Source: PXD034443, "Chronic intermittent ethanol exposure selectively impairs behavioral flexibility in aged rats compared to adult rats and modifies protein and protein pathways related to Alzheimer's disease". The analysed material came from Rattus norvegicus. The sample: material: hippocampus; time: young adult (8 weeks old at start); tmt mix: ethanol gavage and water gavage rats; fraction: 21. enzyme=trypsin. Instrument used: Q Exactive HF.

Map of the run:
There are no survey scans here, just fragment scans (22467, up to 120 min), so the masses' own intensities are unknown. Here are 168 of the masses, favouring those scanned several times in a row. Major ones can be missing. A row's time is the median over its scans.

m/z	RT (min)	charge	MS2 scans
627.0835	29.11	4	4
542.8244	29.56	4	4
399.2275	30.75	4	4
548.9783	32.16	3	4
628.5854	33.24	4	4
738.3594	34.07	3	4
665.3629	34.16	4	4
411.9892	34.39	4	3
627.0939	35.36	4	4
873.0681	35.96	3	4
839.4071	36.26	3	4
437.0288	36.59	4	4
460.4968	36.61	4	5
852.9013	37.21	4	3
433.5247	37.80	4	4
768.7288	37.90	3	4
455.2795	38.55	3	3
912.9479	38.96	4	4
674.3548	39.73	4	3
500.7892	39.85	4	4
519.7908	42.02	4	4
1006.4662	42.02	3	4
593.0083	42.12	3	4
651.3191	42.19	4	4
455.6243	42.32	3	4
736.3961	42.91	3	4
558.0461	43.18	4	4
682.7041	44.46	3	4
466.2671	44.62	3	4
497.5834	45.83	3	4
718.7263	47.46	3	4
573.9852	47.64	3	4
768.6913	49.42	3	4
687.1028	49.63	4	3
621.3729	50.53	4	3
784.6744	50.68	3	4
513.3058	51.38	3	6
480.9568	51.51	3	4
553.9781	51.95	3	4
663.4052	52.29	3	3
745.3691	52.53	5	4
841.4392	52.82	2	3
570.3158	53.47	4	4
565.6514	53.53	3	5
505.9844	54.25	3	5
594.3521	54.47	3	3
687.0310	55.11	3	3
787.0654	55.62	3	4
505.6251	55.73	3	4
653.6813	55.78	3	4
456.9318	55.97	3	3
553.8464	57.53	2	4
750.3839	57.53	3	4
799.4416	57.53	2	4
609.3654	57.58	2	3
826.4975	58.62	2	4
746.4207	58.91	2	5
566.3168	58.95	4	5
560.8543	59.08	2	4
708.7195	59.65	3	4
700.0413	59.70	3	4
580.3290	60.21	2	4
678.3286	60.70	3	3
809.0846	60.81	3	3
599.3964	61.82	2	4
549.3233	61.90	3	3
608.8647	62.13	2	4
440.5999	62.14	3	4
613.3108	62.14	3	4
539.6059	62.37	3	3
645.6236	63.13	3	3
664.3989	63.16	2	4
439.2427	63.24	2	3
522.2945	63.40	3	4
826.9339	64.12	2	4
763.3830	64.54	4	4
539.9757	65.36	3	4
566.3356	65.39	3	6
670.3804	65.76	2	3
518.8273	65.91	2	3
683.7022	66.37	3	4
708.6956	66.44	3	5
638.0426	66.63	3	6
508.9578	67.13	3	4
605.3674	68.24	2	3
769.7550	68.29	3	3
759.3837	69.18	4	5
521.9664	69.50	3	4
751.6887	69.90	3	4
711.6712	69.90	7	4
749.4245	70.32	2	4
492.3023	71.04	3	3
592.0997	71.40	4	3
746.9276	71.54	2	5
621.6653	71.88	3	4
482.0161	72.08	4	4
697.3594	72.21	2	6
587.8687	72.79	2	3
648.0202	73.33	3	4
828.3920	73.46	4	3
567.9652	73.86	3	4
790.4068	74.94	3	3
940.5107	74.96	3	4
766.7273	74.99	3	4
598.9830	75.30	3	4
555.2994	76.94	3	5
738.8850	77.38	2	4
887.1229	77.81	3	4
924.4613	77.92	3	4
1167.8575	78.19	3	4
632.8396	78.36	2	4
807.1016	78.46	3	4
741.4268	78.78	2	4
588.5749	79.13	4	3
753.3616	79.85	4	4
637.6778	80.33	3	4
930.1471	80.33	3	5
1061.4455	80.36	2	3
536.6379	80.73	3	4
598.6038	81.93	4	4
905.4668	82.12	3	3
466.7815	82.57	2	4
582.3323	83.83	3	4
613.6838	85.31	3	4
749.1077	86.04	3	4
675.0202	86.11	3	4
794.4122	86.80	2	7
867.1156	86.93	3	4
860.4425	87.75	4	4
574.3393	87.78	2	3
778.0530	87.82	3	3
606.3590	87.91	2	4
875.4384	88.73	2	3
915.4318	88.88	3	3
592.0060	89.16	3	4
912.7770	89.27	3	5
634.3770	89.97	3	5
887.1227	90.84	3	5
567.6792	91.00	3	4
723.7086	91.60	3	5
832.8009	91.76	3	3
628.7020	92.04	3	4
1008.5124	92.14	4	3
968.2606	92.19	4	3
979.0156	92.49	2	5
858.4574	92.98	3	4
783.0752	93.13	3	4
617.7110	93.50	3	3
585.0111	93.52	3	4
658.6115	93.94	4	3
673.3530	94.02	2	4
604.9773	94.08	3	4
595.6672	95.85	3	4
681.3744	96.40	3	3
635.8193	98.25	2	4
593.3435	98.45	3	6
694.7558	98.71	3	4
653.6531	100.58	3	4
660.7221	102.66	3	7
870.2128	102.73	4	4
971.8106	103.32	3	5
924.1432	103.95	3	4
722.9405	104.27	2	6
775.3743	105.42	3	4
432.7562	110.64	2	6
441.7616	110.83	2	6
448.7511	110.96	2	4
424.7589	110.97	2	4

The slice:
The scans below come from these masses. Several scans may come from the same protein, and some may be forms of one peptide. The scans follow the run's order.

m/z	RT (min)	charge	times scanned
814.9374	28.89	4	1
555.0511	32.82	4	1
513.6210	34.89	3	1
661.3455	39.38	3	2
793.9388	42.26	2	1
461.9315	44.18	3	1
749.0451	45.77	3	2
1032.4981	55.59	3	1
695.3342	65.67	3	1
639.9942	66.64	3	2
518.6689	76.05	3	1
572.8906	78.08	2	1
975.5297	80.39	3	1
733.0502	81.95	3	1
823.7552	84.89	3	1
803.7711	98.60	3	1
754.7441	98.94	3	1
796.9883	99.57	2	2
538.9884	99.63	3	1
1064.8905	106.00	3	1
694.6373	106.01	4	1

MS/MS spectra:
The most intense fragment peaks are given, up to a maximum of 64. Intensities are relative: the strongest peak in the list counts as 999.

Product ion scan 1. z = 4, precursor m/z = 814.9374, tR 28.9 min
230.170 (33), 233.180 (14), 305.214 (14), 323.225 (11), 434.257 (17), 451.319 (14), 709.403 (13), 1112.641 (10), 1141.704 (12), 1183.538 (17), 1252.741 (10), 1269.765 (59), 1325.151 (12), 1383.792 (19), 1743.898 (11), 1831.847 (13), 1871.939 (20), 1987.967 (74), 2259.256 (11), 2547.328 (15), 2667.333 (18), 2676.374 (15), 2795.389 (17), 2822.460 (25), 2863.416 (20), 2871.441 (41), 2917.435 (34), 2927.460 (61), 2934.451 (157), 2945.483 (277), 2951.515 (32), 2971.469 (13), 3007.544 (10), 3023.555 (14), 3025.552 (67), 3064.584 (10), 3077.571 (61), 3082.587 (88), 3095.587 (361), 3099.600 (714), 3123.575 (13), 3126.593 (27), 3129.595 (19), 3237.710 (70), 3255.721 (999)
Ion assignments:
* 451.319 = y1+ +K[+304.2071]
* 709.403 = y3+ +EE
* 1141.704 = y4+ +K[+304.2071]
* 1269.765 = y5+ +Q
* 434.257 = b1+ +[+304.2071]-E
* 1183.538 = b10+
* 1743.898 = b12+ +QK[+304.2071]
* 1987.967 = b14+ +ED
* 1252.741 = y5-NH3+
* 305.214 = cleaved tag
Putative peptide: [+304.2071]-EGSGSSSTGEQK[+304.2071]EDQK[+304.2071]EEK[+304.2071] [highly likely, 90%]
Protein: Stress-70 protein, mitochondrial (Hspa9, P48721)

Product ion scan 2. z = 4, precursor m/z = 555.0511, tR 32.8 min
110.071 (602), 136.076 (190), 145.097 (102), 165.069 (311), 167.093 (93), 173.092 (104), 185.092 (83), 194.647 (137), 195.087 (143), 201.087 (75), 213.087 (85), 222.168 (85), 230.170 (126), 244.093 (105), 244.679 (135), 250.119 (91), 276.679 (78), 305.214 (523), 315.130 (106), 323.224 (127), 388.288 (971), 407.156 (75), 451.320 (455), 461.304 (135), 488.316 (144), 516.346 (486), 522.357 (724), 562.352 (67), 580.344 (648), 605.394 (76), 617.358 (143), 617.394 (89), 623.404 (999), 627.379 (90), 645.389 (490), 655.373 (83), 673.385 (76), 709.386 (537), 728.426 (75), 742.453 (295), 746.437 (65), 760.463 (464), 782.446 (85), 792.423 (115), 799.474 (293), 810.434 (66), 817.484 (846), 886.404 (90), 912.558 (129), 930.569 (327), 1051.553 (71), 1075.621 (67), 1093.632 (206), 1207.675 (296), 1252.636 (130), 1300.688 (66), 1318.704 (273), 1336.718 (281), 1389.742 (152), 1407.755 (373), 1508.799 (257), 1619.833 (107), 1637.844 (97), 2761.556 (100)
Ion assignments:
* 451.320 = y1+ +K[+304.2071]
* 522.357 = y2+ +A
* 623.404 = y3+ +T
* 760.463 = y4+ +H
* 817.484 = y5+ +G
* 930.569 = y6+ +L
* 1093.632 = y7+ +Y
* 1207.675 = y8+ +N
* 1336.718 = y9+ +E
* 1407.755 = y10+ +A
* 1508.799 = y11+ +T
* 1637.844 = y12+ +E
* 580.344 = b2+ +M[+15.9949]K[+304.2071]
* 709.386 = b3+ +E
* 810.434 = b4+ +T
* 605.394 = y3-H2O+
* 742.453 = y4-H2O+
* 799.474 = y5-H2O+
* 912.558 = y6-H2O+
* 1075.621 = y7-H2O+
* 1318.704 = y9-H2O+
* 1389.742 = y10-H2O+
* 1619.833 = y12-H2O+
* 516.346 = b2-CH4SO+
* 645.389 = b3-CH4SO+
* 746.437 = b4-CH4SO+
* 792.423 = b4-H2O+
* 145.097 = internal-TA-CO
* 167.093 = internal-GH-CO
* 173.092 = internal-TA
* 195.087 = internal-GH
* 201.087 = internal-AE
* 244.093 = internal-EN
* 315.130 = internal-AEN
* 407.156 = internal-ENY
* 562.352 = internal-K[+304.2071]E
* 110.071 = imm. H
* 136.076 = imm. Y
* 305.214 = cleaved tag
Putative peptide: M[+15.9949]K[+304.2071]ETAENYLGHTAK[+304.2071] [almost certain, 99%]
Protein: Stress-70 protein, mitochondrial (Hspa9, P48721)

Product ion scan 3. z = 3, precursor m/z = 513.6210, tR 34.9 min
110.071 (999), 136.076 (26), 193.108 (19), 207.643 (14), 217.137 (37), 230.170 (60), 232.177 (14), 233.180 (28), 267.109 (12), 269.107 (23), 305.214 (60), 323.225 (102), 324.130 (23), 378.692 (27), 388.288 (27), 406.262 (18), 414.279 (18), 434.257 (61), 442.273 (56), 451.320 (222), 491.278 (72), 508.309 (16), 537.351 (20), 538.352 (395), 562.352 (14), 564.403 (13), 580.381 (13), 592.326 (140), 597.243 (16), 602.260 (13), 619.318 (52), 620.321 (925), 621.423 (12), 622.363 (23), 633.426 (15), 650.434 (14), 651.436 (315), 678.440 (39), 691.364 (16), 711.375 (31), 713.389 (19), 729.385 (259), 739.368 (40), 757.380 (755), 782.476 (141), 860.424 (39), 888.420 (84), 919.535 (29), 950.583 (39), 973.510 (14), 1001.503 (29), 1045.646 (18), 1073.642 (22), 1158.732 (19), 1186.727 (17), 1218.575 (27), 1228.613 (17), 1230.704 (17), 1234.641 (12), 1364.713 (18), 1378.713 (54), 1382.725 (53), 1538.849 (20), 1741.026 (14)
Ion assignments:
* 451.320 = y1+ +K[+304.2071]
* 538.352 = y2+ +S
* 651.436 = y3+ +L
* 782.476 = y4+ +M
* 919.535 = y5+ +H
* 434.257 = b1+ +[+304.2071]-E
* 491.278 = b2+ +G
* 620.321 = b3+ +E
* 757.380 = b4+ +H
* 888.420 = b5+ +M
* 1001.503 = b6+ +L
* 633.426 = y3-H2O+
* 739.368 = b4-H2O+
* 406.262 = a1+
* 592.326 = a3+
* 729.385 = a4+
* 860.424 = a5+
* 973.510 = a6+
* 1538.849 = p+
* 267.109 = internal-EH
* 269.107 = internal-HM
* 324.130 = internal-GEH
* 110.071 = imm. H
* 305.214 = cleaved tag
Putative peptide: [+304.2071]-EGEHMLSK[+304.2071] [almost certain, 99%]
Protein: Synaptojanin-1 (Synj1, Q62910)

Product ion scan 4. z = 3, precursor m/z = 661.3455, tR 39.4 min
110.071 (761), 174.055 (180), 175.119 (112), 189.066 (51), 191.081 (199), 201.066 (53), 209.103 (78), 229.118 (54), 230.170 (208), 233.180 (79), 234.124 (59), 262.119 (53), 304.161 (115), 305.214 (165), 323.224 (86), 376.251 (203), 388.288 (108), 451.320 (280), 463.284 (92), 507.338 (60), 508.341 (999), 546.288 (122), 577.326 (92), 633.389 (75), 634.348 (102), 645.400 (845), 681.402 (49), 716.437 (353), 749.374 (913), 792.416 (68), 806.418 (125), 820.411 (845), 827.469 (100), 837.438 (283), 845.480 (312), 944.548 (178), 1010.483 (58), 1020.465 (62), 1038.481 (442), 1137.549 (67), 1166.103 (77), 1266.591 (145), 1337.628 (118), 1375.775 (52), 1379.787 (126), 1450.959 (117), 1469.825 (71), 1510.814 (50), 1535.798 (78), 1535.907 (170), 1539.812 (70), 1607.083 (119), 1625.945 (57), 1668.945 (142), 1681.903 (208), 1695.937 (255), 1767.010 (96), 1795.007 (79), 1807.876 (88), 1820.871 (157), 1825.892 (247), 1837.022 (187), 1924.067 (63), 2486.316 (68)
Ion assignments:
* 451.320 = y1+ +K[+304.2071]
* 508.341 = y2+ +G
* 645.400 = y3+ +H
* 716.437 = y4+ +A
* 845.480 = y5+ +E
* 944.548 = y6+ +V
* 376.251 = b1+ +[+304.2071]-A
* 463.284 = b2+ +S
* 577.326 = b3+ +N
* 634.348 = b4+ +G
* 749.374 = b5+ +D
* 820.411 = b6+ +A
* 1038.481 = b7+ +W[+31.9898]
* 1137.549 = b8+ +V
* 1266.591 = b9+ +E
* 1337.628 = b10+ +A
* 827.469 = y5-H2O+
* 1020.465 = b7-H2O+
* 792.416 = a6+
* 1010.483 = a7+
* 209.103 = internal-AH
* 229.118 = internal-VE
* 110.071 = imm. H
* 305.214 = cleaved tag
Putative peptide: [+304.2071]-ASNGDAW[+31.9898]VEAHGK[+304.2071] [highly likely, 90%]
Protein: Stress-70 protein, mitochondrial (Hspa9, P48721)

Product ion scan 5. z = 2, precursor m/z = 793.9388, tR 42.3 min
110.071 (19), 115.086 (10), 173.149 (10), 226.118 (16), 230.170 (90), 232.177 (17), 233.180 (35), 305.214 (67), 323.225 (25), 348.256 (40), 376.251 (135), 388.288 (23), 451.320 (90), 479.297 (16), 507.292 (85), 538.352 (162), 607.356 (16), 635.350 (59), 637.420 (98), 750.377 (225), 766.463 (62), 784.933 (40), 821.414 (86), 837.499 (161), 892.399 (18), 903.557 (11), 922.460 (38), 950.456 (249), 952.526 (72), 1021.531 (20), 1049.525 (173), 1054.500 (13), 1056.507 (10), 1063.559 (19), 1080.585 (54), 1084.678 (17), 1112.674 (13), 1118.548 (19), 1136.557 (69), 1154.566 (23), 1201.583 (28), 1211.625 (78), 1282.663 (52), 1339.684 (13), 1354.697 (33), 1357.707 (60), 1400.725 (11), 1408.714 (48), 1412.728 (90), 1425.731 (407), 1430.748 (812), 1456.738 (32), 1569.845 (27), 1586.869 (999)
Ion assignments:
* 451.320 = y1+ +K[+304.2071]
* 538.352 = y2+ +S
* 637.420 = y3+ +V
* 766.463 = y4+ +E
* 837.499 = y5+ +A
* 952.526 = y6+ +D
* 1080.585 = y7+ +Q
* 1211.625 = y8+ +M
* 376.251 = b1+ +[+304.2071]-A
* 507.292 = b2+ +M
* 635.350 = b3+ +Q
* 750.377 = b4+ +D
* 821.414 = b5+ +A
* 950.456 = b6+ +E
* 1049.525 = b7+ +V
* 1136.557 = b8+ +S
* 1063.559 = y7-NH3+
* 1118.548 = b8-H2O+
* 348.256 = a1+
* 479.297 = a2+
* 607.356 = a3+
* 922.460 = a6+
* 1021.531 = a7+
* 784.933 = p-H2O++
* 1586.869 = p+
* 305.214 = cleaved tag
Putative peptide: [+304.2071]-AMQDAEVSK[+304.2071] [almost certain, 99%]
Protein: Stress-70 protein, mitochondrial (Hspa9, P48721)

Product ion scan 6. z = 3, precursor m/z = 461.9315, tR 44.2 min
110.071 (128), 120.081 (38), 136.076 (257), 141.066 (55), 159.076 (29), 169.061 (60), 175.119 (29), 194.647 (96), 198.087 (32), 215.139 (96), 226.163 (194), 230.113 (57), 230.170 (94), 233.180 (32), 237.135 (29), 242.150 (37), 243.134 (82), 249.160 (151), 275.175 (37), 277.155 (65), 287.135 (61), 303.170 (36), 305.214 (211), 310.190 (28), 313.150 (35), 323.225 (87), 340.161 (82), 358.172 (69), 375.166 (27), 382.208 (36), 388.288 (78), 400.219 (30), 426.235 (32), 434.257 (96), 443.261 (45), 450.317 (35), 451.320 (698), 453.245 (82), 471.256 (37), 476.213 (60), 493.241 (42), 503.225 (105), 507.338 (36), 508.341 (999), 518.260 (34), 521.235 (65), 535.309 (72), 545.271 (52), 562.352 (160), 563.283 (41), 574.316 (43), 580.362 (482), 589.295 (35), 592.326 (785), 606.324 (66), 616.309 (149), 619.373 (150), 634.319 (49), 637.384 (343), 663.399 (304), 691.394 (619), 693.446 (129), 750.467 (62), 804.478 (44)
Ion assignments:
* 451.320 = y1+ +K[+304.2071]
* 226.163 = y1++
* 508.341 = y2+ +G
* 637.384 = y3+ +E
* 750.467 = y4+ +L
* 277.155 = b2+ +IY
* 563.283 = b6+
* 634.319 = b7+ +A
* 619.373 = y3-H2O+
* 310.190 = y3-H2O++
* 804.478 = y5-NH3+
* 545.271 = b6-H2O+
* 616.309 = b7-H2O+
* 249.160 = a2+
* 606.324 = a7+
* 230.113 = internal-AGT
* 242.150 = internal-GAL
* 287.135 = internal-AGTG
* 136.076 = imm. Y
* 305.214 = cleaved tag
Putative peptide: IYAGTGALEGK[+304.2071] [almost certain, 99%]
Protein: Synaptojanin-1 (Synj1, Q62910)

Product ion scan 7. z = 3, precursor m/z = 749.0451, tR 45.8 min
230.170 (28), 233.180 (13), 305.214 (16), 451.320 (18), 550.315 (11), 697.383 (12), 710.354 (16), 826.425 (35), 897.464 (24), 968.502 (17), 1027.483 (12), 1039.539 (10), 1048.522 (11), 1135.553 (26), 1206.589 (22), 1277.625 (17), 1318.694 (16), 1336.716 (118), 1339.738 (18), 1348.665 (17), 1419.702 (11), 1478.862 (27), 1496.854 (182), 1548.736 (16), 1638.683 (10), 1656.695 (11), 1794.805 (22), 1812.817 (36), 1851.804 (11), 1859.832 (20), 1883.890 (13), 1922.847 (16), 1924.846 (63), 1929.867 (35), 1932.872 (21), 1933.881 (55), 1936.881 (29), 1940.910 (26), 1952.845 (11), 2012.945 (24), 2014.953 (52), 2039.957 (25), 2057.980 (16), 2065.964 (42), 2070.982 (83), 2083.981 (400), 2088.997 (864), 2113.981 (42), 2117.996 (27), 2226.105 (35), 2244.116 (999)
Ion assignments:
* 451.320 = y1+ +K[+304.2071]
* 1048.522 = y8+
* 1135.553 = y9+ +S
* 1206.589 = y10+ +A
* 1277.625 = y11+ +A
* 1348.665 = y12+ +A
* 1419.702 = y13+ +A
* 710.354 = y13++
* 1548.736 = y14+ +E
* 1883.890 = y17+ +TSF
* 550.315 = b3+ +[+304.2071]-GTS
* 697.383 = b4+ +F
* 826.425 = b5+ +E
* 897.464 = b6+ +A
* 968.502 = b7+ +A
* 1039.539 = b8+ +A
* 1794.805 = b17+
* 305.214 = cleaved tag
Putative peptide: [+304.2071]-GTSFEAAAASGGSASSEK[+304.2071] + a sodium ion in place of a proton (+21.982 Da) (site open) [about even, 40%]
Protein: Electron transfer flavoprotein subunit alpha, mitochondrial (Etfa, P13803), if the peptide is right

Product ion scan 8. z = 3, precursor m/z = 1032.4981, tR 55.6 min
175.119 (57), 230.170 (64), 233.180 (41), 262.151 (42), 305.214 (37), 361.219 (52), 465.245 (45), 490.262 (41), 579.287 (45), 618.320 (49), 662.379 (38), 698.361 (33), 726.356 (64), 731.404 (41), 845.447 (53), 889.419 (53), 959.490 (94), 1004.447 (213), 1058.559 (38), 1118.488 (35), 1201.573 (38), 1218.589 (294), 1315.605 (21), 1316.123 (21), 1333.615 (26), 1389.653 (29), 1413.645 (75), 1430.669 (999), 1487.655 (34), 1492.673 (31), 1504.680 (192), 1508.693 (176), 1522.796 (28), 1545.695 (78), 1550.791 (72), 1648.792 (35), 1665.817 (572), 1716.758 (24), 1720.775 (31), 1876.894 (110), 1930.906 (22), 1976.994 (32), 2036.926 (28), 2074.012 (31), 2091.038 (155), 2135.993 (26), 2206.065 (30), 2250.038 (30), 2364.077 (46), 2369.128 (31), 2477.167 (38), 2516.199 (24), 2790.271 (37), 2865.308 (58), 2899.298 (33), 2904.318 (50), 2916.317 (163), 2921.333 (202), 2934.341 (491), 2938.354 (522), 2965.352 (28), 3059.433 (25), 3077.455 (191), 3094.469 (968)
Ion assignments:
* 175.119 = y1+ +R
* 262.151 = y2+ +S
* 361.219 = y3+ +V
* 490.262 = y4+ +E
* 618.320 = y5+ +Q
* 731.404 = y6+ +L
* 845.447 = y7+ +N
* 959.490 = y8+ +N
* 1058.559 = y9+ +V
* 1218.589 = y10+ +C[+57.0215]
* 1333.615 = y11+ +D
* 1430.669 = y12+ +P
* 1545.695 = y13+ +D
* 1316.123 = y19++
* 465.245 = b1+ +[+304.2071]-C[+57.0215]
* 579.287 = b2+ +N
* 726.356 = b3+ +F
* 889.419 = b4+ +Y
* 1004.447 = b5+ +D
* 1118.488 = b6+ +N
* 1550.791 = b7+ +K[+304.2071]
* 1665.817 = b8+ +D
* 1201.573 = y10-NH3+
* 1315.605 = y11-H2O+
* 1413.645 = y12-NH3+
* 2074.012 = y15-H2O+
* 1648.792 = b8-NH3+
* 2904.318 = b19-NH3+
* 698.361 = a3+
* 1522.796 = a7+
* 662.379 = internal-DNK[+304.2071]
* 305.214 = cleaved tag
Putative peptide: [+304.2071]-C[+57.0215]NFYDNK[+304.2071]DPDC[+57.0215]VNNLQEVSR [almost certain, 99%]
Protein: Carboxypeptidase (Ctsa, A6JXC2)

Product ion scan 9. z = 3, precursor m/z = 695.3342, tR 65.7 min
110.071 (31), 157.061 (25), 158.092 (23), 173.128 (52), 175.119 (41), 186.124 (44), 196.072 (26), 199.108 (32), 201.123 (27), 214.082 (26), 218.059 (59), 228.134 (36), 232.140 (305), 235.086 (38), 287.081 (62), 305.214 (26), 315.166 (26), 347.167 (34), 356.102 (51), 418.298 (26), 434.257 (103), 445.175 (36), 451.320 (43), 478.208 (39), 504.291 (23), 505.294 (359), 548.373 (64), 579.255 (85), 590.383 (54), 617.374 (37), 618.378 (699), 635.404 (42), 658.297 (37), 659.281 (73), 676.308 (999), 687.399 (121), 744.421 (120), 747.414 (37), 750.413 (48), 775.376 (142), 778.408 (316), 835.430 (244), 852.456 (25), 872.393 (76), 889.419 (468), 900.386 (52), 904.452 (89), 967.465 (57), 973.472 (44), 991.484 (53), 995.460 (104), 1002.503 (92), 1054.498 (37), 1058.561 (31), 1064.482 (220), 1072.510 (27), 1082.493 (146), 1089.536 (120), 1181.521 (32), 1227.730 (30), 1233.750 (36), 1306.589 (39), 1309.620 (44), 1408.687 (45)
Ion assignments:
* 175.119 = y1+ +R
* 232.140 = y2+ +G
* 347.167 = y3+ +D
* 478.208 = y4+ +M
* 579.255 = y5+ +T
* 676.308 = y6+ +P
* 775.376 = y7+ +V
* 889.419 = y8+ +N
* 1002.503 = y9+ +I
* 1089.536 = y10+ +S
* 1306.589 = y12+ +GC[+57.0215]
* 434.257 = b1+ +[+304.2071]-E
* 505.294 = b2+ +A
* 618.378 = b3+ +L
* 778.408 = b4+ +C[+57.0215]
* 835.430 = b5+ +G
* 995.460 = b6+ +C[+57.0215]
* 1082.493 = b7+ +S
* 1309.620 = b9+ +IN
* 1408.687 = b10+ +V
* 158.092 = y1-NH3+
* 658.297 = y6-H2O+
* 659.281 = y6-NH3+
* 872.393 = y8-NH3+
* 1072.510 = y10-NH3+
* 1064.482 = b7-H2O+
* 590.383 = a3+
* 750.413 = a4+
* 967.465 = a6+
* 1054.498 = a7+
* 173.128 = internal-SI-CO
* 199.108 = internal-PT
* 201.123 = internal-SI
* 218.059 = internal-C[+57.0215]G
* 228.134 = internal-IN
* 315.166 = internal-SIN
* 445.175 = internal-PTMD
* 305.214 = cleaved tag
Putative peptide: [+304.2071]-EALC[+57.0215]GC[+57.0215]SINVPTMDGR [almost certain, 99%]
Protein: DnaJ (Hsp40) homolog, subfamily B, member 4 (Dnajb4, A0A9K3Y755)

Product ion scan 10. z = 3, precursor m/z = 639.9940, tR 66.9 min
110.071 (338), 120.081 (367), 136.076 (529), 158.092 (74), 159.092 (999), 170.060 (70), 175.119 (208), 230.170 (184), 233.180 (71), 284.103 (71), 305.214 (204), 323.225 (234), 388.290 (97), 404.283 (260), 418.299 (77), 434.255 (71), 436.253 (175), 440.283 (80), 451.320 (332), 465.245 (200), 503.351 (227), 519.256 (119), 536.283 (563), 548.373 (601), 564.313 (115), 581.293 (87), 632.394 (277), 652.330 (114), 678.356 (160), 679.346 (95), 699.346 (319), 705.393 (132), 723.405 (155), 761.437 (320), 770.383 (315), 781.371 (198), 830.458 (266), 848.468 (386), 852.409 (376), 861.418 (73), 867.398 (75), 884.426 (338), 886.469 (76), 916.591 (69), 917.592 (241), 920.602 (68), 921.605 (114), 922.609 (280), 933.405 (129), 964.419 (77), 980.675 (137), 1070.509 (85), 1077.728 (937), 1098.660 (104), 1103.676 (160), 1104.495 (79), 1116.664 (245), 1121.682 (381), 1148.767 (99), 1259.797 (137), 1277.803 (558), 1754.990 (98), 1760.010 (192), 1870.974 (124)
Ion assignments:
* 175.119 = y1+ +R
* 536.283 = y4+ +PYT
* 699.346 = y5+ +Y
* 770.383 = y6+ +A
* 884.426 = y7+ +N
* 1070.509 = y8+ +W
* 404.283 = b1+ +[+304.2071]-V
* 503.351 = b2+ +V
* 632.394 = b3+ +E
* 761.437 = b4+ +E
* 848.468 = b5+ +S
* 158.092 = y1-NH3+
* 519.256 = y4-NH3+
* 867.398 = y7-NH3+
* 830.458 = b5-H2O+
* 136.076 = imm. Y
* 159.092 = imm. W
* 305.214 = cleaved tag
Putative peptide: [+304.2071]-VVEESWNAYPYTR [almost certain, 99%]
Protein: Phosphatidylinositol transfer protein, membrane-associated 2 (Pitpnm2, A0A8I6AUE0)

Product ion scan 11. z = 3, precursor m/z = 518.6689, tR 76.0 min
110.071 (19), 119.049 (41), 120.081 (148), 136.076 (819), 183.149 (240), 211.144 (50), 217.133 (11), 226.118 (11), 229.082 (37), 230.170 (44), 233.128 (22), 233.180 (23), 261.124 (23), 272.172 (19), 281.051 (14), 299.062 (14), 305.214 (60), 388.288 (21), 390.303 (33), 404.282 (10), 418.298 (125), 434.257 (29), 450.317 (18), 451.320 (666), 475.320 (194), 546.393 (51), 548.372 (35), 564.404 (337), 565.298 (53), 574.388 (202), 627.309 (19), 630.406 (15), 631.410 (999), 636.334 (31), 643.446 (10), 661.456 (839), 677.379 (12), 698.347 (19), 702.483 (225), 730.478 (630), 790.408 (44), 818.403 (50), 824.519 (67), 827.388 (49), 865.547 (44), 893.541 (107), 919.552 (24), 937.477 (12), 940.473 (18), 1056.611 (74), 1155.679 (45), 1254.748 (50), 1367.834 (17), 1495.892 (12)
Ion assignments:
* 451.320 = y1+ +K[+304.2071]
* 564.404 = y2+ +I
* 661.456 = y3+ +P
* 824.519 = y4+ +Y
* 418.298 = b1+ +[+304.2071]-L
* 475.320 = b2+ +G
* 574.388 = b3+ +V
* 631.410 = b4+ +G
* 730.478 = b5+ +V
* 893.541 = b6+ +Y
* 643.446 = y3-H2O+
* 390.303 = a1+
* 546.393 = a3+
* 702.483 = a5+
* 865.547 = a6+
* 183.149 = internal-PI-CO
* 211.144 = internal-PI
* 233.128 = internal-YP-CO
* 261.124 = internal-YP
* 136.076 = imm. Y
* 305.214 = cleaved tag
Putative peptide: [+304.2071]-LGVGVYPIK[+304.2071] [almost certain, 99%]
Protein: Phosphatidylinositol transfer protein, membrane-associated 2 (Pitpnm2, A0A8I6AUE0)

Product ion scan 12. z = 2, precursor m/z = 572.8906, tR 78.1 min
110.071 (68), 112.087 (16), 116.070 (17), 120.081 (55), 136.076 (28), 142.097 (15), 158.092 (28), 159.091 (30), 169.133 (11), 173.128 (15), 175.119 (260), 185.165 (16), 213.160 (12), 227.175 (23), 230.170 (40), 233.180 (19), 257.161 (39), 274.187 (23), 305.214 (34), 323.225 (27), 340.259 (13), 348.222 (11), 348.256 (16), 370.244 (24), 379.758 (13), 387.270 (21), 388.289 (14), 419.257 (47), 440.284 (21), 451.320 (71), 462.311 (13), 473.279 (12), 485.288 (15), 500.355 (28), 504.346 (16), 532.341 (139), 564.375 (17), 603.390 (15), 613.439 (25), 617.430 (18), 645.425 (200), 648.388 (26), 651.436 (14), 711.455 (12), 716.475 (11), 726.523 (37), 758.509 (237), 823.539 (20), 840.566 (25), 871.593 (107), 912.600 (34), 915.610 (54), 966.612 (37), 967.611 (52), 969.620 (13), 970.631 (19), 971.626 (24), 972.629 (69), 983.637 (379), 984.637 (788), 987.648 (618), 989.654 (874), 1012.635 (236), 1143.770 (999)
Ion assignments:
* 175.119 = y1+ +R
* 274.187 = y2+ +V
* 387.270 = y3+ +L
* 500.355 = y4+ +L
* 613.439 = y5+ +I
* 726.523 = y6+ +L
* 419.257 = b1+ +[+304.2071]-N
* 532.341 = b2+ +L
* 645.425 = b3+ +I
* 758.509 = b4+ +L
* 871.593 = b5+ +L
* 158.092 = y1-NH3+
* 257.161 = y2-NH3+
* 370.244 = y3-NH3+
* 504.346 = a2+
* 617.430 = a3+
* 564.375 = p-NH3++
* 340.259 = internal-LIL
* 112.087 = imm. R-NH3
* 305.214 = cleaved tag
Putative peptide: [+304.2071]-NLILLVR [almost certain, 99%]
Protein: Large ribosomal subunit protein mL46 (Mrpl46, Q5RK00)

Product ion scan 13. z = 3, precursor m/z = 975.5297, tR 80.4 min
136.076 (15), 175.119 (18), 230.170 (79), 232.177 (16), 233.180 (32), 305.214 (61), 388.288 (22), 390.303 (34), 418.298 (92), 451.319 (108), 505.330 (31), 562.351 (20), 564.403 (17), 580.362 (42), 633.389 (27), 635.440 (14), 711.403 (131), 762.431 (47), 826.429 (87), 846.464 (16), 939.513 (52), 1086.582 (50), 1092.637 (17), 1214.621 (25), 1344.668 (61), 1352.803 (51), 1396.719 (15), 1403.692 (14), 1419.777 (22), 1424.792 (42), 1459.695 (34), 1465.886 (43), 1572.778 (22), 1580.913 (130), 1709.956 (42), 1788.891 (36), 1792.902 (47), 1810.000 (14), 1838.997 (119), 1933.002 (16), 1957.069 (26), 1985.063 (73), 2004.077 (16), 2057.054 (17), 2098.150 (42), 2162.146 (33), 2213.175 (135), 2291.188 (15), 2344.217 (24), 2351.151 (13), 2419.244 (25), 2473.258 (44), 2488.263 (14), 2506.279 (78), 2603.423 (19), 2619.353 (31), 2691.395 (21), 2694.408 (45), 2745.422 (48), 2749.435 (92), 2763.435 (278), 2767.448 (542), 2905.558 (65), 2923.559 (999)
Ion assignments:
* 451.319 = y1+ +K[+304.2071]
* 580.362 = y2+ +E
* 711.403 = y3+ +M
* 826.429 = y4+ +D
* 939.513 = y5+ +L
* 1086.582 = y6+ +F
* 1344.668 = y8+ +EE
* 1459.695 = y9+ +D
* 1572.778 = y10+ +L
* 418.298 = b1+ +[+304.2071]-I
* 505.330 = b2+ +S
* 562.351 = b3+ +G
* 633.389 = b4+ +A
* 762.431 = b5+ +E
* 1352.803 = b8+ +GTK[+304.2071]
* 1465.886 = b9+ +L
* 1580.913 = b10+ +D
* 1709.956 = b11+ +E
* 1838.997 = b12+ +E
* 390.303 = a1+
* 305.214 = cleaved tag
Putative peptide: [+304.2071]-ISGAEGTK[+304.2071]LDEEFLDMEK[+304.2071] [almost certain, 99%]
Protein: Endophilin-A3 (Sh3gl3, O35180)

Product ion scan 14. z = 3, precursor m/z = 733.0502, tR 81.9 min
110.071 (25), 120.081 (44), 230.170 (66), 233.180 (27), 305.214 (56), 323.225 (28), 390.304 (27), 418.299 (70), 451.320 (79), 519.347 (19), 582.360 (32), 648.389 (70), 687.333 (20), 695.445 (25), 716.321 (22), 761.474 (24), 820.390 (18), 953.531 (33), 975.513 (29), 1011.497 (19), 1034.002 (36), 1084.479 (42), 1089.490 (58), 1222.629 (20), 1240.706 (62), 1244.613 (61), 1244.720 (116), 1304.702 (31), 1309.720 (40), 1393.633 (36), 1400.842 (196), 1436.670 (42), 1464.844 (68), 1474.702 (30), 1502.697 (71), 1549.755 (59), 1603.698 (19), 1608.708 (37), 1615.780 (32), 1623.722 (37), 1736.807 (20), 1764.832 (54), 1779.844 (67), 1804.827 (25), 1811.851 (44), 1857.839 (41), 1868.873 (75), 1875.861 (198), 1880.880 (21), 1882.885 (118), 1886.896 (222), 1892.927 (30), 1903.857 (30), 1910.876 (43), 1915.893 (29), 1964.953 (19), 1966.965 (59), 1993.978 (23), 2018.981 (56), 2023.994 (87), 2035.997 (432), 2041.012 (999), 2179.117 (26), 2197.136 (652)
Ion assignments:
* 451.320 = y1+ +K[+304.2071]
* 582.360 = y2+ +M
* 695.445 = y3+ +L
* 953.531 = y5+ +EE
* 1436.670 = y9+
* 1549.755 = y10+ +L
* 1779.844 = y12+ +TE
* 418.299 = b1+ +[+304.2071]-L
* 519.347 = b2+ +T
* 648.389 = b3+ +E
* 761.474 = b4+ +L
* 1244.613 = b8+
* 1502.697 = b10+ +EE
* 1615.780 = b11+ +L
* 390.304 = a1+
* 1474.702 = a10+
* 2197.136 = p+
* 305.214 = cleaved tag
Putative peptide: [+304.2071]-LTELSMQDEELMK[+304.2071] with a sodium ion in place of a proton (+21.982 Da); the site is not settled [about even, 40%]
Protein: Mitochondrial import inner membrane translocase subunit Tim10 (Timm10, P62074), if the peptide is right

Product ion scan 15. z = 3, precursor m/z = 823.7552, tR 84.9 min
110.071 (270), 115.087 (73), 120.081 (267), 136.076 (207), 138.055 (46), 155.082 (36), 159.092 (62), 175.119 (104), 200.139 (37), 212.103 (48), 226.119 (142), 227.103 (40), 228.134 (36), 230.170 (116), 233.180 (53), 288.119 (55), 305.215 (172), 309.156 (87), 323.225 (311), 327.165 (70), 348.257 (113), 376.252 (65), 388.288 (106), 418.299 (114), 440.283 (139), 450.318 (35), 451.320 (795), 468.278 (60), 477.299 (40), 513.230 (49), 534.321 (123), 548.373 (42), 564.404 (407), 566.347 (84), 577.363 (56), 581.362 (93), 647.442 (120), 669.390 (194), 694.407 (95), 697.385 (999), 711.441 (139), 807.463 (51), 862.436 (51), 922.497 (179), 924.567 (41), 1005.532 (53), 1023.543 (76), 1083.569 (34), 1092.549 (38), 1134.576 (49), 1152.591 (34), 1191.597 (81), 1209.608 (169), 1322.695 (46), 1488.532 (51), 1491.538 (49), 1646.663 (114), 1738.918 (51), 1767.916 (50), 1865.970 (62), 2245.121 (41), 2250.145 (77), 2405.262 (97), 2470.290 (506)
Ion assignments:
* 451.320 = y1+ +K[+304.2071]
* 564.404 = y2+ +L
* 711.441 = y3+ +M[+15.9949]
* 862.436 = y4+ +C[+47.9847]
* 376.252 = b1+ +[+304.2071]-A
* 477.299 = b2+ +T
* 534.321 = b3+ +G
* 697.385 = b4+ +Y
* 922.497 = b6+ +PQ
* 1023.543 = b7+ +T
* 1152.591 = b8+ +E
* 1209.608 = b9+ +G
* 1322.695 = b10+ +L
* 647.442 = y3-CH4SO+
* 694.407 = y3-NH3+
* 1083.569 = y7-CH4SO+
* 1005.532 = b7-H2O+
* 1134.576 = b8-H2O+
* 1191.597 = b9-H2O+
* 348.257 = a1+
* 669.390 = a4+
* 226.119 = internal-PQ
* 288.119 = internal-TEG
* 309.156 = internal-PQT-H2O
* 327.165 = internal-PQT
* 513.230 = internal-PQTEG
* 136.076 = imm. Y
* 305.215 = cleaved tag
Putative peptide: [+304.2071]-ATGYPQTEGLLGDC[+47.9847]M[+15.9949]LK[+304.2071] [highly likely, 90%]
Protein: Endophilin-A3 (Sh3gl3, O35180)

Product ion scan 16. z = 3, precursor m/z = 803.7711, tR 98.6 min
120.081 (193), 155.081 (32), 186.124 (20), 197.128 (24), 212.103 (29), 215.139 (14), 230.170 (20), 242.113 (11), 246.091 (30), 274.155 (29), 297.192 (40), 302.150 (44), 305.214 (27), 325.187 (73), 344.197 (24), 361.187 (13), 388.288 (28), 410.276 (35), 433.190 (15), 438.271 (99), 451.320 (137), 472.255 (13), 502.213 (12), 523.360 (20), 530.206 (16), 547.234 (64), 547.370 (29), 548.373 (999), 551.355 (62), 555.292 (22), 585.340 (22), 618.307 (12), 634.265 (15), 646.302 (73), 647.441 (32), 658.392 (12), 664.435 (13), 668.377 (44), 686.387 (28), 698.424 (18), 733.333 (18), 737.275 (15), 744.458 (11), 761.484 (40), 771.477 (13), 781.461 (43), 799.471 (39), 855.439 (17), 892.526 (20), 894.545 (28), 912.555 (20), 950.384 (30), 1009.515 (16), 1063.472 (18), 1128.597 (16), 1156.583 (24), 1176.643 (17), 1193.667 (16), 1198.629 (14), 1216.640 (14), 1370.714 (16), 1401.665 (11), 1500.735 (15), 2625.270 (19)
Ion assignments: none made
Putative peptide: unassigned

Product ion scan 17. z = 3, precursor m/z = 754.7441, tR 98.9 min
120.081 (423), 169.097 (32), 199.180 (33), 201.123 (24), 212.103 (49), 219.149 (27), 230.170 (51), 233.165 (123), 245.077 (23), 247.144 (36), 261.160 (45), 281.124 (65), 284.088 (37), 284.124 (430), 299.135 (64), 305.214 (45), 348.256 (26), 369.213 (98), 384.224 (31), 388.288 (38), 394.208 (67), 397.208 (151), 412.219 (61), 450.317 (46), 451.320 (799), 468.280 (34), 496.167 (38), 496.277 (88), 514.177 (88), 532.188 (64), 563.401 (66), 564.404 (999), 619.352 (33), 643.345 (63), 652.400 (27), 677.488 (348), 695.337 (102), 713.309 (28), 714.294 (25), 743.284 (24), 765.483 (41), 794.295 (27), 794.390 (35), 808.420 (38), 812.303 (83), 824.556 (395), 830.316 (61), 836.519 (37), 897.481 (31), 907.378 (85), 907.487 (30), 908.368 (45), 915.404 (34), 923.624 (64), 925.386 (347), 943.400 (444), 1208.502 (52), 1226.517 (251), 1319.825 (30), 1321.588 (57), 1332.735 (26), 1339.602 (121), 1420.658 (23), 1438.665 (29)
Ion assignments:
* 451.320 = y1+ +K[+304.2071]
* 564.404 = y2+ +I
* 677.488 = y3+ +I
* 824.556 = y4+ +F
* 923.624 = y5+ +V
* 1319.825 = y9+
* 532.188 = b5+
* 743.284 = b7+ +PN
* 830.316 = b8+ +S
* 943.400 = b9+ +I
* 1226.517 = b12+ +PAD
* 1339.602 = b13+ +I
* 1438.665 = b14+ +V
* 284.088 = b3-H2O+
* 514.177 = b5-H2O+
* 812.303 = b8-H2O+
* 925.386 = b9-H2O+
* 1208.502 = b12-H2O+
* 1321.588 = b13-H2O+
* 1420.658 = b14-H2O+
* 915.404 = a9+
* 169.097 = internal-PA
* 201.123 = internal-SI
* 212.103 = internal-PN
* 219.149 = internal-VF-CO
* 233.165 = internal-FI-CO
* 245.077 = internal-DE
* 247.144 = internal-VF
* 261.160 = internal-FI
* 281.124 = internal-PNS-H2O
* 284.124 = internal-PAD
* 299.135 = internal-PNS
* 369.213 = internal-SIPA
* 397.208 = internal-IPAD
* 412.219 = internal-PNSI
* 496.277 = internal-PADIV
* 643.345 = internal-PADIVF
* 120.081 = imm. F
* 305.214 = cleaved tag
Putative peptide: EGDETPNSIPADIVFIIK[+304.2071] [almost certain, 99%]
Protein: DnaJ (Hsp40) homolog, subfamily B, member 4 (Dnajb4, A0A9K3Y755)

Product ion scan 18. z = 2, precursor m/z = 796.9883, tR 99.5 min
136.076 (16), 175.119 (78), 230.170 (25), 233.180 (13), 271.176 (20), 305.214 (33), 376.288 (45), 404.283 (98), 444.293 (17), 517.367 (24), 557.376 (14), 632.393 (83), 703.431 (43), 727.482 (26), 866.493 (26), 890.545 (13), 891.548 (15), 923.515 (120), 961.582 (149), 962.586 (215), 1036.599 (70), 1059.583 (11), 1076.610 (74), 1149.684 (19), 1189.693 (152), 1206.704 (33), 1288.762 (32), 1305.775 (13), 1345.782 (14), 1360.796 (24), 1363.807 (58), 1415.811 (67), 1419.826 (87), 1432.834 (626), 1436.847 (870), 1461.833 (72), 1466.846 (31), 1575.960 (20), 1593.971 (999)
Ion assignments:
* 175.119 = y1+ +R
* 444.293 = y4+ +GVL
* 557.376 = y5+ +L
* 727.482 = y7+ +GL
* 890.545 = y8+ +Y
* 961.582 = y9+ +A
* 1076.610 = y10+ +D
* 1189.693 = y11+ +L
* 404.283 = b1+ +[+304.2071]-V
* 517.367 = b2+ +L
* 632.393 = b3+ +D
* 703.431 = b4+ +A
* 866.493 = b5+ +Y
* 923.515 = b6+ +G
* 1036.599 = b7+ +L
* 1149.684 = b8+ +L
* 1206.704 = b9+ +G
* 1305.775 = b10+ +V
* 271.176 = y2-NH3+
* 1059.583 = y10-NH3+
* 376.288 = a1+
* 136.076 = imm. Y
* 305.214 = cleaved tag
* 891.548 = y8+ isotope
Putative peptide: [+304.2071]-VLDAYGLLGVLR [almost certain, 99%]
Protein: Synaptojanin-1 (Synj1, Q62910)

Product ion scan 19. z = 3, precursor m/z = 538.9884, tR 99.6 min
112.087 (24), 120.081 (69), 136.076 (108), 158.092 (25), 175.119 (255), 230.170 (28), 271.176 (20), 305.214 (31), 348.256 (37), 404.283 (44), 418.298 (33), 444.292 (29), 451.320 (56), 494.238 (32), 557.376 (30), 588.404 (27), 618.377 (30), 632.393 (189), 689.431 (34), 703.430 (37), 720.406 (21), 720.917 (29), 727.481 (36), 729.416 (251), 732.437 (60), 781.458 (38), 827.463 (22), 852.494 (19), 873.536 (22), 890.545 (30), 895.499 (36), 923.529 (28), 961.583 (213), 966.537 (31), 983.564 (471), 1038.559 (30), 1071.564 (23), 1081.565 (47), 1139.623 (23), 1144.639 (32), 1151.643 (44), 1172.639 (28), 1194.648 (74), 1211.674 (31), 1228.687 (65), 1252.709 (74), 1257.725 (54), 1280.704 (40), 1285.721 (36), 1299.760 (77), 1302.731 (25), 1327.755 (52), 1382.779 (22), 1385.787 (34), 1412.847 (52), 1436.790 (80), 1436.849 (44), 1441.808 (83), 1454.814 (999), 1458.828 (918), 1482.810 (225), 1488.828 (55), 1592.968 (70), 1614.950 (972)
Compared with scan 18, this peptide measures about 21.98 Da heavier. Shared peaks include scan 18's b1+, y1+, y4+, y5+, y7+, y8+ and y9+. Moved by the same mass: scan 18's b9+ to 1228.687, b10+ to 1327.755, y11+ to 1211.674.
Ion assignments:
* 175.119 = y1+ +R
* 444.292 = y4+ +GVL
* 557.376 = y5+ +L
* 727.481 = y7+ +GL
* 890.545 = y8+ +Y
* 961.583 = y9+ +A
* 1211.674 = y11+ +LD[+21.9819]
* 404.283 = b1+ +[+304.2071]-V
* 1228.687 = b9+
* 1327.755 = b10+ +V
* 158.092 = y1-NH3+
* 271.176 = y2-NH3+
* 1081.565 = y10-NH3+
* 1194.648 = y11-NH3+
* 1299.760 = a10+
* 1614.950 = p+
* 112.087 = imm. R-NH3
* 136.076 = imm. Y
* 305.214 = cleaved tag
Putative peptide: [+304.2071]-VLDAYGLLGVLR with a sodium ion in place of a proton (+21.982 Da) (unlocalised) [highly likely, 90%]
Protein: Synaptojanin-1 (Synj1, Q62910)

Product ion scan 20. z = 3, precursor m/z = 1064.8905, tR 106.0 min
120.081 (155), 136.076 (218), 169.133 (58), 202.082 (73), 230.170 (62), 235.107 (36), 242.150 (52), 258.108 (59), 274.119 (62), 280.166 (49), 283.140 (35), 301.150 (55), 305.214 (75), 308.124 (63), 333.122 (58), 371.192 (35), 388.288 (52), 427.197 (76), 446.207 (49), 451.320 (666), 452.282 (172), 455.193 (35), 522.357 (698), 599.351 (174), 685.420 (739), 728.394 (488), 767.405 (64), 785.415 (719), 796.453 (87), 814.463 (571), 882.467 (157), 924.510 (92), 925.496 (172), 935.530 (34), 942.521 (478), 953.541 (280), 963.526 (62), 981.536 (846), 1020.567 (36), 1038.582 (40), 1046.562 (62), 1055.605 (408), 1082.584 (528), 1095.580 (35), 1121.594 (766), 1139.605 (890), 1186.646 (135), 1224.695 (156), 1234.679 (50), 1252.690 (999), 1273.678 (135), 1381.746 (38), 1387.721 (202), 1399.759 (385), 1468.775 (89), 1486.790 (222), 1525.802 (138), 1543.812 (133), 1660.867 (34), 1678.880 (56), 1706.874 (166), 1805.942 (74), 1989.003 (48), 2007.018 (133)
Ion assignments:
* 451.320 = y1+ +K[+304.2071]
* 522.357 = y2+ +A
* 685.420 = y3+ +Y
* 814.463 = y4+ +E
* 942.521 = y5+ +Q
* 1055.605 = y6+ +L
* 1186.646 = y7+ +M
* 1273.678 = y8+ +S
* 1387.721 = y9+ +N
* 452.282 = b1+ +[+304.2071]-F
* 599.351 = b2+ +F
* 728.394 = b3+ +E
* 785.415 = b4+ +G
* 882.467 = b5+ +P
* 981.536 = b6+ +V
* 1082.584 = b7+ +T
* 1139.605 = b8+ +G
* 1252.690 = b9+ +I
* 1399.759 = b10+ +F
* 1486.790 = b11+ +S
* 1543.812 = b12+ +G
* 1706.874 = b13+ +Y
* 1805.942 = b14+ +V
* 2007.018 = b16+ +NS
* 796.453 = y4-H2O+
* 924.510 = y5-H2O+
* 925.496 = y5-NH3+
* 1038.582 = y6-NH3+
* 767.405 = b4-H2O+
* 963.526 = b6-H2O+
* 1121.594 = b8-H2O+
* 1234.679 = b9-H2O+
* 1381.746 = b10-H2O+
* 1468.775 = b11-H2O+
* 1525.802 = b12-H2O+
* 1989.003 = b16-H2O+
* 953.541 = a6+
* 1224.695 = a9+
* 1678.880 = a13+
* 202.082 = internal-NS
* 235.107 = internal-FS
* 242.150 = internal-LQ
* 258.108 = internal-QE
* 283.140 = internal-VNS-H2O
* 301.150 = internal-VNS
* 308.124 = internal-SGY
* 333.122 = internal-NSM
* 371.192 = internal-LQE
* 446.207 = internal-NSML
* 455.193 = internal-FSGY
* 120.081 = imm. F
* 136.076 = imm. Y
* 305.214 = cleaved tag
Putative peptide: [+304.2071]-FFEGPVTGIFSGYVNSMLQEYAK[+304.2071] [almost certain, 99%]
Protein: Exportin-2 (Cse1l, A0ABK0L107)

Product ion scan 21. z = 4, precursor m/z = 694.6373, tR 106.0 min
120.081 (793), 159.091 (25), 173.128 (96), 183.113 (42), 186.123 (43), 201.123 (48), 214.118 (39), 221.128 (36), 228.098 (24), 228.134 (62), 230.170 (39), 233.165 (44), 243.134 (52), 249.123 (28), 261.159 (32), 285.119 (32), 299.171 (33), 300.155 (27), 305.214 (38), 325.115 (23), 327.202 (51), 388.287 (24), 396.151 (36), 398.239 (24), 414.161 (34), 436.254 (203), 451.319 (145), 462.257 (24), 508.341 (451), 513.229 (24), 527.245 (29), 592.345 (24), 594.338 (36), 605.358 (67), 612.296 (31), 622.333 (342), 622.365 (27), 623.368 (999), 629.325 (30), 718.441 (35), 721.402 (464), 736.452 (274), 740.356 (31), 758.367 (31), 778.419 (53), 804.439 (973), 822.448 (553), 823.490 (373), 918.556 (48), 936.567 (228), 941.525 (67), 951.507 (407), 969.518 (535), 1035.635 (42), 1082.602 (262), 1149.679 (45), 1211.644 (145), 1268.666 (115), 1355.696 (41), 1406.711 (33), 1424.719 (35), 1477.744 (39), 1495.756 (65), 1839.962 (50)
Ion assignments:
* 451.319 = y1+ +K[+304.2071]
* 508.341 = y2+ +G
* 623.368 = y3+ +N[+0.9840]
* 736.452 = y4+ +L
* 823.490 = y5+ +S
* 936.567 = y6+ +L
* 1035.635 = y7+ +V
* 1149.679 = y8+ +N
* 436.254 = b1+ +[+304.2071]-M
* 622.333 = b2+ +W
* 721.402 = b3+ +V
* 822.448 = b4+ +T
* 969.518 = b5+ +F
* 1082.602 = b6+ +L
* 1211.644 = b7+ +E
* 1268.666 = b8+ +G
* 1355.696 = b9+ +S
* 1839.962 = b14+
* 605.358 = y3-H2O+
* 718.441 = y4-H2O+
* 918.556 = y6-H2O+
* 804.439 = b4-H2O+
* 951.507 = b5-H2O+
* 1424.719 = b10-H2O+
* 1495.756 = b11-H2O+
* 594.338 = a2+
* 941.525 = a5+
* 173.128 = internal-VT-CO
* 183.113 = internal-VT-H2O
* 186.123 = internal-NV-CO
* 201.123 = internal-VT
* 214.118 = internal-NV
* 221.128 = internal-TF-CO
* 228.134 = internal-LN
* 233.165 = internal-FL-CO
* 243.134 = internal-LE
* 249.123 = internal-TF
* 261.159 = internal-FL
* 299.171 = internal-ALN
* 300.155 = internal-LEG
* 327.202 = internal-LNV
* 398.239 = internal-ALNV
* 120.081 = imm. F
* 159.091 = imm. W
* 305.214 = cleaved tag
Putative peptide: [+304.2071]-MWVTFLEGSSALNVLSLN[+0.9840]GK[+304.2071] [almost certain, 99%]
Protein: Synaptojanin-1 (Synj1, Q62910)

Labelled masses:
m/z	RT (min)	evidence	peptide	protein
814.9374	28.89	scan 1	[+304.2071]-EGSGSSSTGEQK[+304.2071]EDQK[+304.2071]EEK[+304.2071]	Hspa9
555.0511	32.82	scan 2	M[+15.9949]K[+304.2071]ETAENYLGHTAK[+304.2071]	Hspa9
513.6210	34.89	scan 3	[+304.2071]-EGEHMLSK[+304.2071]	Synj1
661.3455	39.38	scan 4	[+304.2071]-ASNGDAW[+31.9898]VEAHGK[+304.2071]	Hspa9
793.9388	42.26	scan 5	[+304.2071]-AMQDAEVSK[+304.2071]	Hspa9
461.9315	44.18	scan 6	IYAGTGALEGK[+304.2071]	Synj1
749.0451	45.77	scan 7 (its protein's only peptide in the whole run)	[+304.2071]-GTSFEAAAASGGSASSEK[+304.2071] + a sodium ion in place of a proton (+21.982 Da) (site open) (only a guess)	Etfa, if the peptide is right (rests on one peptide)
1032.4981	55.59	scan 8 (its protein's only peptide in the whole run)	[+304.2071]-C[+57.0215]NFYDNK[+304.2071]DPDC[+57.0215]VNNLQEVSR	Ctsa (rests on one peptide)
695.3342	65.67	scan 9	[+304.2071]-EALC[+57.0215]GC[+57.0215]SINVPTMDGR	Dnajb4
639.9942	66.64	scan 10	[+304.2071]-VVEESWNAYPYTR	Pitpnm2
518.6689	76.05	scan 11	[+304.2071]-LGVGVYPIK[+304.2071]	Pitpnm2
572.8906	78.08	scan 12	[+304.2071]-NLILLVR	Mrpl46
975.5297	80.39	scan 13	[+304.2071]-ISGAEGTK[+304.2071]LDEEFLDMEK[+304.2071]	Sh3gl3
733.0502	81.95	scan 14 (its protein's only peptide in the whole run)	[+304.2071]-LTELSMQDEELMK[+304.2071] plus a sodium ion in place of a proton (+21.982 Da), site not determined (only a guess)	Timm10, if the peptide is right (rests on one peptide)
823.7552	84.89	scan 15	[+304.2071]-ATGYPQTEGLLGDC[+47.9847]M[+15.9949]LK[+304.2071]	Sh3gl3
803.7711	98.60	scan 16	unknown	-
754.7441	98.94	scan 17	EGDETPNSIPADIVFIIK[+304.2071]	Dnajb4
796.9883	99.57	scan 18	[+304.2071]-VLDAYGLLGVLR	Synj1
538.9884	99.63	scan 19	[+304.2071]-VLDAYGLLGVLR with a sodium ion in place of a proton (+21.982 Da) (unlocalised)	Synj1
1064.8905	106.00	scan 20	[+304.2071]-FFEGPVTGIFSGYVNSMLQEYAK[+304.2071]	Cse1l
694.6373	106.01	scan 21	[+304.2071]-MWVTFLEGSSALNVLSLN[+0.9840]GK[+304.2071]	Synj1

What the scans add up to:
- Scans 1, 2, 4 and 5: 4 peptides of Stress-70 protein, mitochondrial (Hspa9, P48721). These scans cover residues 147-159, 174-187, 369-377 and 660-678 of its 679 residues.
- Scans 3, 6, 18, 19 and 21: 4 peptides of Synaptojanin-1 (Synj1, Q62910). These scans cover residues 56-67, 306-313, 439-449 and 938-957 of its 1574 residues.
- Scans 9 and 17: 2 peptides of DnaJ (Hsp40) homolog, subfamily B, member 4 (Dnajb4, A0A9K3Y755). These scans cover residues 219-236 and 260-275 of its 337 residues.
- Scans 10 and 11: 2 peptides of Phosphatidylinositol transfer protein, membrane-associated 2 (Pitpnm2, A0A8I6AUE0). These scans cover residues 84-96 and 1112-1120 of its 1385 residues.
- Scans 13 and 15: 2 peptides of Endophilin-A3 (Sh3gl3, O35180). These scans cover residues 21-38 and 83-99 of its 347 residues.